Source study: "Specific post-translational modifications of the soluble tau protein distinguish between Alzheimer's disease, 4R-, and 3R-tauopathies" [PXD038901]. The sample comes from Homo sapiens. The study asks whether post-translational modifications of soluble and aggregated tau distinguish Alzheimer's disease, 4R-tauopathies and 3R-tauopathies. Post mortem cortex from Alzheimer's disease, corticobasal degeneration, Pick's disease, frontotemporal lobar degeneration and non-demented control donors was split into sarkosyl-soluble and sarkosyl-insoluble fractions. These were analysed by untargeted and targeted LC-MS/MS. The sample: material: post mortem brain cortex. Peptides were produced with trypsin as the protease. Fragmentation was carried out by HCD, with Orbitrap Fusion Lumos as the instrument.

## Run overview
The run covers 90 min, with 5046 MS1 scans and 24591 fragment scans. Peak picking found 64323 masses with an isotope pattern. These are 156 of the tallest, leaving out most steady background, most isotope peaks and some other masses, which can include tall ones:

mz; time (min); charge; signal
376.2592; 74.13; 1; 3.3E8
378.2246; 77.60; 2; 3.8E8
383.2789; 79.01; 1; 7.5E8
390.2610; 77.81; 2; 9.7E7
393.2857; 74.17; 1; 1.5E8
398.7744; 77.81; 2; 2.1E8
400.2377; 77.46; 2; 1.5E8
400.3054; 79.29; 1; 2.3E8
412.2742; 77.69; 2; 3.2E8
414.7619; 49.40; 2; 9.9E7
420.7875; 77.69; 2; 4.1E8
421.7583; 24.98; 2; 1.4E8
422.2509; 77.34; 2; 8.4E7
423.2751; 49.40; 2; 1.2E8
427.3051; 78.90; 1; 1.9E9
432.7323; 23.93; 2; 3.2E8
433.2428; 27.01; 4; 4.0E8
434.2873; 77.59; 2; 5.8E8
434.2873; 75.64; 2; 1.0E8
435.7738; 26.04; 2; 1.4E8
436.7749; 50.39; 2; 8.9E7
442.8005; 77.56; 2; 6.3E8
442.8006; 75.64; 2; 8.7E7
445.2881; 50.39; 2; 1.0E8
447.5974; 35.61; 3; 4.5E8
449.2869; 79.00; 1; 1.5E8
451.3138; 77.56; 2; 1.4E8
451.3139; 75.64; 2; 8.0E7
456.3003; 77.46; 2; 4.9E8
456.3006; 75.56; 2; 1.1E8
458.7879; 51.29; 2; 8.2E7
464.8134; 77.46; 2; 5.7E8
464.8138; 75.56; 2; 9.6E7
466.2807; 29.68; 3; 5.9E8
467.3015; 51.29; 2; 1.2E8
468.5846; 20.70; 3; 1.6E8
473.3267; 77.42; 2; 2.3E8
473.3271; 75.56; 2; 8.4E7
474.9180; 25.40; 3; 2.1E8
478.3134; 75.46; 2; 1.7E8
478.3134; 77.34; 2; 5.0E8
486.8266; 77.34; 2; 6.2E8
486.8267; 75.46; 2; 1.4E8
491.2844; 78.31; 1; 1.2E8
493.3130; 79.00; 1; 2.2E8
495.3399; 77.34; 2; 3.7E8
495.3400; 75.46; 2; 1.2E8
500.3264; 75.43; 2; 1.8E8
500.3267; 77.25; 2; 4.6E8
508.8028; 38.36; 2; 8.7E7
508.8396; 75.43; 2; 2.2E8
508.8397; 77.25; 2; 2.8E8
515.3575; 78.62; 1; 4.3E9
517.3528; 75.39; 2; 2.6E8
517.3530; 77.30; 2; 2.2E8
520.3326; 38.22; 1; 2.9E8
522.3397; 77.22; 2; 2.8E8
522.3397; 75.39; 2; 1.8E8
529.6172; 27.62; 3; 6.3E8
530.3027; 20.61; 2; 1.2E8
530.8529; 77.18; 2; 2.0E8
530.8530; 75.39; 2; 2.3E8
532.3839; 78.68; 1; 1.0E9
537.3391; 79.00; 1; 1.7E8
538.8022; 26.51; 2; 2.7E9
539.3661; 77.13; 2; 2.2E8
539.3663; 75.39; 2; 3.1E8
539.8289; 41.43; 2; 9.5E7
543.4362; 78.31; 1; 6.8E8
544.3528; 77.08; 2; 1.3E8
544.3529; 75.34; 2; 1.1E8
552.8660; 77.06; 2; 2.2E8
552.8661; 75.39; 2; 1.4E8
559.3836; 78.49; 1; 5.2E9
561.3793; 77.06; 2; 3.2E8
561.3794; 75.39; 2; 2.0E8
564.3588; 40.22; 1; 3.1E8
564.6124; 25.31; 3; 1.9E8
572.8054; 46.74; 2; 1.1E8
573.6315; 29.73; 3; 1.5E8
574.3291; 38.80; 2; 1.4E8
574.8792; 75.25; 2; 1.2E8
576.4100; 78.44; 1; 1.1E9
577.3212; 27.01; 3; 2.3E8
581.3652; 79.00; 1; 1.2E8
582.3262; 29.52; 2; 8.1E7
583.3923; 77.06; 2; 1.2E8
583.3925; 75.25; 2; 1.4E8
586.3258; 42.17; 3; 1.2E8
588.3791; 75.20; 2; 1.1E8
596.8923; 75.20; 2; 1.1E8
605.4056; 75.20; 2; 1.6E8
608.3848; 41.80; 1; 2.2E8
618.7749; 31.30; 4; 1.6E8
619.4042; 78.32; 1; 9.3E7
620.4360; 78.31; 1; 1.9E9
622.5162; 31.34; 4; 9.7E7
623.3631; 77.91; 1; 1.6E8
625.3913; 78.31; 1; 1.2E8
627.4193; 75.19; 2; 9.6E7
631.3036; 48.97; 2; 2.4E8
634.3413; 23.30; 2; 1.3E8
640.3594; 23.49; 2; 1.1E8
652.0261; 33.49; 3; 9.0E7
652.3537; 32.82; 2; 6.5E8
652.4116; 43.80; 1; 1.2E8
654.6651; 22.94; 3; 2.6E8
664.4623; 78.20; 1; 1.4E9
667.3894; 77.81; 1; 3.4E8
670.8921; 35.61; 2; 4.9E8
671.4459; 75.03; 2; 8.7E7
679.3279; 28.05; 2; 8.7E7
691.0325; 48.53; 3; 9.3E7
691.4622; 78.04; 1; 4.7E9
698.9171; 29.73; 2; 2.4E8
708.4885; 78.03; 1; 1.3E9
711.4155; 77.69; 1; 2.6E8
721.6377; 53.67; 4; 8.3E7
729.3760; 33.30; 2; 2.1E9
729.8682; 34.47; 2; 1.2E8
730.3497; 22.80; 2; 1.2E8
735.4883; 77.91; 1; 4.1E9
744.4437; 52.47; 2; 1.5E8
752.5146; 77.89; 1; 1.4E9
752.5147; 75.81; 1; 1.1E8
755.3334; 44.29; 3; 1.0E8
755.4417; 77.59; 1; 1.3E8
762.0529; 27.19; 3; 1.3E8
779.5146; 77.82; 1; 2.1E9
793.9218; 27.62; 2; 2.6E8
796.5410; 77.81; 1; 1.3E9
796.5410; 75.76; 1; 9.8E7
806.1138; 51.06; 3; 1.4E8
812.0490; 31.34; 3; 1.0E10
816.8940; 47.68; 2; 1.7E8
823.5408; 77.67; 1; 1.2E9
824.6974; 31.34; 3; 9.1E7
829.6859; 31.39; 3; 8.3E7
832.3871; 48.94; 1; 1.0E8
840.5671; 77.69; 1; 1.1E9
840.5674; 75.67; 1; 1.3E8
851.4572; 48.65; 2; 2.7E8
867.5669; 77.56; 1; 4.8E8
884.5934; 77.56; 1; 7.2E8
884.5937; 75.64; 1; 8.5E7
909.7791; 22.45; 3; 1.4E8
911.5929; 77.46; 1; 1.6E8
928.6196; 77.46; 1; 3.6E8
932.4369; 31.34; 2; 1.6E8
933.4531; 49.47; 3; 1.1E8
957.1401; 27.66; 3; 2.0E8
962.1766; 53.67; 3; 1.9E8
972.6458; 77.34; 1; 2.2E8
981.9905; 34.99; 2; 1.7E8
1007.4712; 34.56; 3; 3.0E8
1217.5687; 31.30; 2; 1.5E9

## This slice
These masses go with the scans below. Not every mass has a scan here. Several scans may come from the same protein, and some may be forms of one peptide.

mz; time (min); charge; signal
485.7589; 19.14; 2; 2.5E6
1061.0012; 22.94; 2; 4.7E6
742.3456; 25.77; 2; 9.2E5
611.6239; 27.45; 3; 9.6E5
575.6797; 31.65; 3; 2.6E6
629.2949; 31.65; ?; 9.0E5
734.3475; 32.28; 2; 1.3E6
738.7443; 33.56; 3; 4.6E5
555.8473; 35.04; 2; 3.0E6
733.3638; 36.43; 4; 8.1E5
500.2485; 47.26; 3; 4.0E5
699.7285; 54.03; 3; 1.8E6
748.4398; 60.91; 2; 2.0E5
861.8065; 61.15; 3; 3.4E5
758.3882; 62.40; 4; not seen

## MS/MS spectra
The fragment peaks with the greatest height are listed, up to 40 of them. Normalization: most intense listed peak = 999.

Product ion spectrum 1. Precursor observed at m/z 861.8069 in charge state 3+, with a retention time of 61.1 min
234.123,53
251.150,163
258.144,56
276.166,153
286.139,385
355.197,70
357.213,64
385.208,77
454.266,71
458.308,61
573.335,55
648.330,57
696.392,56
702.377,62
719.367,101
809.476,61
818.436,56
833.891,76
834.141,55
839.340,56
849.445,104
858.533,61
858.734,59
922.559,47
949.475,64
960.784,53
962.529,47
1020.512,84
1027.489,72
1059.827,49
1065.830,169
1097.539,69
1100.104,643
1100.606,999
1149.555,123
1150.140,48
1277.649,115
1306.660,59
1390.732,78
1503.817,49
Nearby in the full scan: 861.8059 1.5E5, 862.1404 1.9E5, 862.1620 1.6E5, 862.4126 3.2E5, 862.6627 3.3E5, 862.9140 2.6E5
What it could be:
#1 GDLVPSGIVLELLKEAMVASLGDTR (99%)
Protein: Adenylate kinase isoenzyme 5 (AK5, Q9Y6K8)
Annotation:
1100.61 y21^2 isotope
1100.10 y21^2
286.14 b3
276.17 y2
1149.56 y11
1277.65 y12
719.37 y7
1020.51 y10
1390.73 y13
385.21 b4
454.27 internal PSGIV
355.20 internal PSGI
357.21 a4
949.48 y9
648.33 y6
258.14 a3
818.44 y8
1503.82 y14

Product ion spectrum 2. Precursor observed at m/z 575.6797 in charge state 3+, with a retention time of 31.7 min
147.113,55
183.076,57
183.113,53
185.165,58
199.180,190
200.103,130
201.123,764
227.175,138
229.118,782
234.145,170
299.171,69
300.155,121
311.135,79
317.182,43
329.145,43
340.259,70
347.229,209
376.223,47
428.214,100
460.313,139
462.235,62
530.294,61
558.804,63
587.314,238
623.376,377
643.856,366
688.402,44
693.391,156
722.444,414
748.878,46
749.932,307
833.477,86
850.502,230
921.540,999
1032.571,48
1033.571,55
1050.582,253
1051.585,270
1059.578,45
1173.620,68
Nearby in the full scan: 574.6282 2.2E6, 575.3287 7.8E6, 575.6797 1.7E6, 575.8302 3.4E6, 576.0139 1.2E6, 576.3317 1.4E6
What it could be:
#1 IILVIGGPGSGKGTQSLK (98%)
Protein: Adenylate kinase isoenzyme 5 (AK5, Q9Y6K8)
Annotation:
643.86 y14^2
749.93 y16^2
587.31 y13^2
347.23 y3
199.18 a2
693.39 y15^2
227.18 b2
340.26 b3
1173.62 y13
558.80 y12^2
530.29 y11^2
147.11 y1
1059.58 y11
317.18 y6^2
Probably mixed in: VEAQVYILSK/2 at m/z 575.33, with b2 229.12, y2 234.15, b3 300.16, b4 428.21, y4 460.31, y5 623.38, y6 722.44, y7 850.50, y8 921.54, y9 1050.58

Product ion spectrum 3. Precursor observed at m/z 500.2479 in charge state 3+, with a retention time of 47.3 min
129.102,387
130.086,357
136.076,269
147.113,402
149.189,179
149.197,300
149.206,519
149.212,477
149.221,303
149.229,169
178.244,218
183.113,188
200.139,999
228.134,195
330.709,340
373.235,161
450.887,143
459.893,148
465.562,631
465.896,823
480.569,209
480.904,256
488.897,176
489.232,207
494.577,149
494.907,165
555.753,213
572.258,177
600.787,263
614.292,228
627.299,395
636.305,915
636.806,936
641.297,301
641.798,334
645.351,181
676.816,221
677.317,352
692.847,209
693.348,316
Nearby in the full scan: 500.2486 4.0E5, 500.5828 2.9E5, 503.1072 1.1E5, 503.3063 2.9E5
What it could be:
#1 NLATTVTEEILEK plus a calcium ion in place of two protons (+37.947 Da), site not determined (35%)
Protein: Heterogeneous nuclear ribonucleoprotein R (HNRNPR, O43390), if the peptide is right
Annotation:
200.14 a2
636.81 y11^2 isotope
636.31 y11^2
147.11 y1
627.30 y11-18^2
129.10 y1-18
130.09 y1-17
693.35 y12^2 isotope
600.79 y10^2
692.85 y12^2
228.13 b2
494.91 precursor-17^3 isotope
494.58 precursor-17^3

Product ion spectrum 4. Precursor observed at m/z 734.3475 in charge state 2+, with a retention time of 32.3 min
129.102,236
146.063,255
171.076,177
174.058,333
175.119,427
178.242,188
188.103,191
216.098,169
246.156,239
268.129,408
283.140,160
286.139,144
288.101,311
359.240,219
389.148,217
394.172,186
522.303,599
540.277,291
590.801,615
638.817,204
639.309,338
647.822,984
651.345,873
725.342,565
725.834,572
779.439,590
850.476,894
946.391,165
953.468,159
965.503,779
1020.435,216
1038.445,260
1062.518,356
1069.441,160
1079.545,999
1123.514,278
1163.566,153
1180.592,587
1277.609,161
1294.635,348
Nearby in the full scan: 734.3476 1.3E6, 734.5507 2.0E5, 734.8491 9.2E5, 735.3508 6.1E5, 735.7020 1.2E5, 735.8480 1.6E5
What it could be:
#1 [Acetyl]-MNTNDAKEYLAR (99%)
Protein: Adenylate kinase isoenzyme 5 (AK5, Q9Y6K8)
Annotation:
1079.55 y9
647.82 y11^2
850.48 y7
651.35 y5
965.50 y8
590.80 y10^2
522.30 y4
779.44 y6
1180.59 y10
725.83 precursor-17^2
725.34 precursor-18^2
175.12 y1
1062.52 y9-17
1294.64 y11
639.31 y11-17^2
174.06 b1
288.10 b2
540.28 y9^2
146.06 a1
246.16 y2
359.24 y3
389.15 b3
638.82 y11-18^2
188.10 internal NT-28
216.10 internal NT
946.39 b8
1277.61 y11-17
1163.57 y10-17

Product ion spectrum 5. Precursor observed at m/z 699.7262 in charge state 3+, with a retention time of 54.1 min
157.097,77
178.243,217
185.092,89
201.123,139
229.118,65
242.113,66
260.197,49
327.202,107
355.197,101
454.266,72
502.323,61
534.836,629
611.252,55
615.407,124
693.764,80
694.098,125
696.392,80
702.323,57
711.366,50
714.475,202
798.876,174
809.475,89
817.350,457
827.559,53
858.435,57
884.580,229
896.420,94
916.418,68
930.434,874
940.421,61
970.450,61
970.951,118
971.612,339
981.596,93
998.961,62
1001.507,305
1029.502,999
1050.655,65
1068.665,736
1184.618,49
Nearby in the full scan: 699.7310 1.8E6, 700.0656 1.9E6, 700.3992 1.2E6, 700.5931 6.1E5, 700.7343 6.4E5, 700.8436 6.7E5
What it could be:
#1 DIMERGDLVPSGIVLELLK (99%)
Protein: Adenylate kinase isoenzyme 5 (AK5, Q9Y6K8)
Annotation:
1029.50 b9
930.43 b8
1068.67 y10
534.84 y10^2
817.35 b7
971.61 y9
1001.51 a9
884.58 y8
714.48 y6
201.12 a2
615.41 y5
355.20 internal PSGI
185.09 internal PS
157.10 internal PS-28
454.27 internal PSGIV
242.11 internal PSG
229.12 b2
1050.66 y10-18
502.32 y4
702.32 b6
827.56 y7
260.20 y2

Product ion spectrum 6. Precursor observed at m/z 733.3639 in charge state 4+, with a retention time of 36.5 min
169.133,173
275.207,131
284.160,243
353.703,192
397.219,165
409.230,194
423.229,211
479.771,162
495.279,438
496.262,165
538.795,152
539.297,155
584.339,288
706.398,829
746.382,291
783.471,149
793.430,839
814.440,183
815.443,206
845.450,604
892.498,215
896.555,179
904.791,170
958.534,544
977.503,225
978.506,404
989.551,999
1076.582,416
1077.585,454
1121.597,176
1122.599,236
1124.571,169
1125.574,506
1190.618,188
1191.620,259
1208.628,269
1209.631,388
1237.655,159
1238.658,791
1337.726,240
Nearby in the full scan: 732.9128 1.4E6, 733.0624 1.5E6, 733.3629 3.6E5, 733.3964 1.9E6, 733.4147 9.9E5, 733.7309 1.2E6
What it could be:
#1 AMDEM[Oxidation]N[Deamidated]GKEIEGEEIEIVLAKPPDKK (30%)
#2 AM[Oxidation]DEMN[Deamidated]GKEIEGEEIEIVLAKPPDKK (25%)
Too few site-determining ions to place the modification firmly.
Protein: Heterogeneous nuclear ribonucleoprotein R (HNRNPR, O43390), if the peptide is right
Annotation (best match):
584.34 y5
284.16 y5-17^2
896.56 y8
783.47 y7
275.21 y2

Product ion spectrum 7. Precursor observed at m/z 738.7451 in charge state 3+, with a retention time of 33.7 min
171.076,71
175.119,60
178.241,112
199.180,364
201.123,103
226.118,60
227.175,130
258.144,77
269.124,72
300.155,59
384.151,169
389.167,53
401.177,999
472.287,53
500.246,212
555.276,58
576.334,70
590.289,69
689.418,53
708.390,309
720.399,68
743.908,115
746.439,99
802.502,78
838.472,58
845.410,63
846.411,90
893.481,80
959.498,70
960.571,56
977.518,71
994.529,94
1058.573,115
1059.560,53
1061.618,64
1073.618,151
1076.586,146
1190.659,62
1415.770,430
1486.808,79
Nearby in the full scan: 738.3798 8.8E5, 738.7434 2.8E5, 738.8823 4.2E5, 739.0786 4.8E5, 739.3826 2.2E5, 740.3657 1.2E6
What it could be:
#1 IITTGELAPQETTITEIKQK (90%)
Protein: Adenylate kinase isoenzyme 5 (AK5, Q9Y6K8)
Annotation:
1415.77 y12
199.18 a2
708.39 y12^2
227.18 b2
743.91 y13^2
746.44 y6
994.53 y18^2
893.48 y16^2
1486.81 y13
258.14 y2-17
1061.62 y9
1190.66 y10
300.16 internal GEL
960.57 y8
389.17 internal TTGE

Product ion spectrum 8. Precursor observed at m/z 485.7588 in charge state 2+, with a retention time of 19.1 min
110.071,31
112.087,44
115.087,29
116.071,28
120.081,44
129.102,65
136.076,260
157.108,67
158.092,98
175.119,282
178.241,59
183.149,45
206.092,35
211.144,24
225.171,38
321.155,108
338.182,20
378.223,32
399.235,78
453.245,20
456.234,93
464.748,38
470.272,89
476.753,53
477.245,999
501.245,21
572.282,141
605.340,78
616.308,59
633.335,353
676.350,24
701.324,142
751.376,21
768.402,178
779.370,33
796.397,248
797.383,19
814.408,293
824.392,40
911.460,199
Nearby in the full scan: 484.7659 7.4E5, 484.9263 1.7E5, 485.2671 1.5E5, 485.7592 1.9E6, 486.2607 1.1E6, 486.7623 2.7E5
What it could be:
#1 RLEAYYR (99%)
Protein: Adenylate kinase isoenzyme 5 (AK5, Q9Y6K8)
Annotation:
477.25 precursor-17^2
633.34 b5
814.41 y6
175.12 y1
136.08 Y immonium
796.40 b6
768.40 a6
701.32 y5
572.28 y4
321.16 y2-17
158.09 y1-17
470.27 b4
399.24 b3
605.34 a5
157.11 y1-18
616.31 b5-17
476.75 precursor-18^2
112.09 R-17 immonium
779.37 b6-17
501.25 y3
453.25 b4-17
338.18 y2
797.38 y6-17

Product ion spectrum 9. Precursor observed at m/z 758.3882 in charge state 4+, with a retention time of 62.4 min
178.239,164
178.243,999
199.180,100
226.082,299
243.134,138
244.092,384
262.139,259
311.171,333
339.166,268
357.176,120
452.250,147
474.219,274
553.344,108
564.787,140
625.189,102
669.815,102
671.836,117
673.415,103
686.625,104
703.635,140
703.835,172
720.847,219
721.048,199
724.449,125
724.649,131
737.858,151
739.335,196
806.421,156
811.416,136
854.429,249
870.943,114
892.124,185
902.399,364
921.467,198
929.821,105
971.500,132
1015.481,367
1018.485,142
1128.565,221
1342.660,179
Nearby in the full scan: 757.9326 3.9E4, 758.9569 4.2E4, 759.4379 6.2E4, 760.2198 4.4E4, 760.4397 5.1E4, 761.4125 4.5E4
What it could be:
#1 ENILEEFSKVTEGLVDVILYHQPDDK (99%)
Protein: Heterogeneous nuclear ribonucleoprotein R (HNRNPR, O43390)
Annotation:
244.09 b2
1015.48 y8
902.40 y7
226.08 b2-18
474.22 y4
339.17 y8^3
262.14 y2
854.43 y22^3
1128.57 y9
921.47 y16^2
739.34 y6
892.12 y23^3
1342.66 y11
806.42 y14^2
452.25 b4-18
564.79 y9^2
243.13 internal LE
811.42 y21^3
357.18 b3
671.84 y11^2
870.94 y15^2
929.82 y24^3

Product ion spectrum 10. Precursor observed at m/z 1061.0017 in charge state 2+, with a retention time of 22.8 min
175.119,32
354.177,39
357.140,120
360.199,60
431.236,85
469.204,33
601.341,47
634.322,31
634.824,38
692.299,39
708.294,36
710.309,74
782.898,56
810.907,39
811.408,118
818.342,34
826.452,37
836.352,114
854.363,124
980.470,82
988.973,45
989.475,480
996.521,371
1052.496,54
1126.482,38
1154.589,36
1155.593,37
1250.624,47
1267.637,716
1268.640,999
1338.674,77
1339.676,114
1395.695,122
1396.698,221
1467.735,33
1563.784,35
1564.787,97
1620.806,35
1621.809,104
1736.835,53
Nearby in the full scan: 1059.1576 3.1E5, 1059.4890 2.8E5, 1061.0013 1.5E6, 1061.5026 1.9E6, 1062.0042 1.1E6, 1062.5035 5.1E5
What it could be:
#1 GGEAEGGRPGDSTLEERTFR (60%)
Protein: Dendrin (DDN, O94850), if the peptide is right
Annotation:
1052.50 precursor-17^2
810.91 y14^2
1620.81 y14
1563.78 y13
175.12 y1

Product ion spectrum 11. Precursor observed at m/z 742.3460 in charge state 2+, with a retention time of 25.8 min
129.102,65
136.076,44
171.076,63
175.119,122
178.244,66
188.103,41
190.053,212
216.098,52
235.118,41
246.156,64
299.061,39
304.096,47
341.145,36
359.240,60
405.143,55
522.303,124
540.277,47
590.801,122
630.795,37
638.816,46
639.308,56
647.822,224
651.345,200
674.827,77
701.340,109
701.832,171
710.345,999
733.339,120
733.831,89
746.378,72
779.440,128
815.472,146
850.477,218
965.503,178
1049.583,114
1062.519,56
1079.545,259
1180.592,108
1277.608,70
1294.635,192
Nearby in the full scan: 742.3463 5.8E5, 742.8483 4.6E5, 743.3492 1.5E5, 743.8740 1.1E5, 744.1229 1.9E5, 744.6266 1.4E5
Against scan 4, the neutral mass is about 16.00 Da heavier. Recurring here: scan 4's y7, y8, y9, y9^2, y10, y10^2, y11 and y11^2. Shifted by that mass: scan 4's b1 to 190.05, b2 to 304.10, b3 to 405.14.
What it could be:
#1 [Acetyl]-M[Oxidation]NTNDAKEYLAR (99%)
Protein: Adenylate kinase isoenzyme 5 (AK5, Q9Y6K8)
Annotation:
710.35 precursor-64^2
1079.55 y9
647.82 y11^2
850.48 y7
190.05 b1
651.35 y5
1294.64 y11
965.50 y8
779.44 y6
522.30 y4
175.12 y1
590.80 y10^2
733.34 precursor-18^2
1180.59 y10
733.83 precursor-17^2
1277.61 y11-17
246.16 y2
359.24 y3
639.31 y11-17^2
1062.52 y9-17
405.14 b3
216.10 internal NT
304.10 b2
540.28 y9^2
638.82 y11-18^2
136.08 Y immonium
188.10 internal NT-28
341.15 b3-64

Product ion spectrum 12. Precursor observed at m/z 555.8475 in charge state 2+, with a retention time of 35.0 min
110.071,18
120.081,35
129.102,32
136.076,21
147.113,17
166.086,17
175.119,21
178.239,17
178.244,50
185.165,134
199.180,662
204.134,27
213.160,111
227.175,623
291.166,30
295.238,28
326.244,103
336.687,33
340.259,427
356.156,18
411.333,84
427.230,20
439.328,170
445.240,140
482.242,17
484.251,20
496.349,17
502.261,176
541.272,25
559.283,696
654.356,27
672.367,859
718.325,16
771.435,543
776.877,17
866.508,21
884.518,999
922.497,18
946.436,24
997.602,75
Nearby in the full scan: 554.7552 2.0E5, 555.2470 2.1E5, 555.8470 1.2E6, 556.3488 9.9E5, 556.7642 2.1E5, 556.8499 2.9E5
Compared with scan 2, this peptide measures about 614.34 Da lighter. The peaks in common include scan 2's b2, b3 and y1. Shifted by that mass, divided by the ion's charge: that scan's y11 to 445.24 (y5 here), y13 to 559.28 (y7 here), y14^2 to 336.69 (y8^2 here).
What it could be:
#1 IILVIGGPGSGK (99%)
Protein: Adenylate kinase isoenzyme 5 (AK5, Q9Y6K8)
Annotation:
884.52 y10
672.37 y8
559.28 y7
199.18 a2
227.18 b2
771.44 y9
340.26 b3
502.26 y6
439.33 b4
445.24 y5
185.17 internal LV-28
213.16 internal LV
326.24 internal ILV
411.33 a4
997.60 y11
336.69 y8^2
129.10 y1-18
291.17 y3
654.36 y8-18
204.13 y2
541.27 y7-18
866.51 y10-18
484.25 y6-18
427.23 y5-18
147.11 y1

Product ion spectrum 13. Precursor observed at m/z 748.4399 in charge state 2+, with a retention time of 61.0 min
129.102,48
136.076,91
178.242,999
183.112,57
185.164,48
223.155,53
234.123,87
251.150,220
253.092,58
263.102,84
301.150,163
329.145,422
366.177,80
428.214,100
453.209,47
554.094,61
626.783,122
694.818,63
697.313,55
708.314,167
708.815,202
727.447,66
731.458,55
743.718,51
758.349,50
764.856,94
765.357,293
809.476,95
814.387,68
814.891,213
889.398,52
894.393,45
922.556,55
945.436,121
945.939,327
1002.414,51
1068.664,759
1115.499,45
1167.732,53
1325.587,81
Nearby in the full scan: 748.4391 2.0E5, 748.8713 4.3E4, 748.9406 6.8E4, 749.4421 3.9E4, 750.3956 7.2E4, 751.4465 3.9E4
What it could be:
#1 [Carbamyl]-GDLVPSGIVLELLK (35%)
Protein: Adenylate kinase isoenzyme 5 (AK5, Q9Y6K8), if the peptide is right
Annotation:
1068.66 y10
329.15 b3
301.15 a3
428.21 b4
1167.73 y11
129.10 y1-18

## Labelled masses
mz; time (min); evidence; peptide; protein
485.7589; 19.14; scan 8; RLEAYYR; AK5
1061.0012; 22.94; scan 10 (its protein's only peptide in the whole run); GGEAEGGRPGDSTLEERTFR (uncertain); DDN, if the peptide is right (rests on one peptide)
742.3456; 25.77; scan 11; [Acetyl]-M[Oxidation]NTNDAKEYLAR; AK5
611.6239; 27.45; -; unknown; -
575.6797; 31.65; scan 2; IILVIGGPGSGKGTQSLK; AK5
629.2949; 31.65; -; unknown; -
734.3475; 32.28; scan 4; [Acetyl]-MNTNDAKEYLAR; AK5
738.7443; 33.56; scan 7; IITTGELAPQETTITEIKQK; AK5
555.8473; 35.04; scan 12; IILVIGGPGSGK; AK5
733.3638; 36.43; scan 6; AMDEM[Oxidation]N[Deamidated]GKEIEGEEIEIVLAKPPDKK (only a guess); HNRNPR, if the peptide is right
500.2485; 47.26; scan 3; NLATTVTEEILEK with a calcium ion in place of two protons (+37.947 Da); the site is not settled (only a guess); HNRNPR, if the peptide is right
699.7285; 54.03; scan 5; DIMERGDLVPSGIVLELLK; AK5
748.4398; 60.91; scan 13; [Carbamyl]-GDLVPSGIVLELLK (only a guess); AK5, if the peptide is right
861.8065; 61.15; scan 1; GDLVPSGIVLELLKEAMVASLGDTR; AK5
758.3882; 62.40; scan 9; ENILEEFSKVTEGLVDVILYHQPDDK; HNRNPR

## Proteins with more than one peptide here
- Scans 1, 2, 4, 5, 7, 8, 11 and 12: 7 peptides of Adenylate kinase isoenzyme 5 (AK5, Q9Y6K8). These scans cover residues 1-12, 134-151, 186-205, 427-456 and 517-523 of its 562 residues. Scan 13 may belong here too.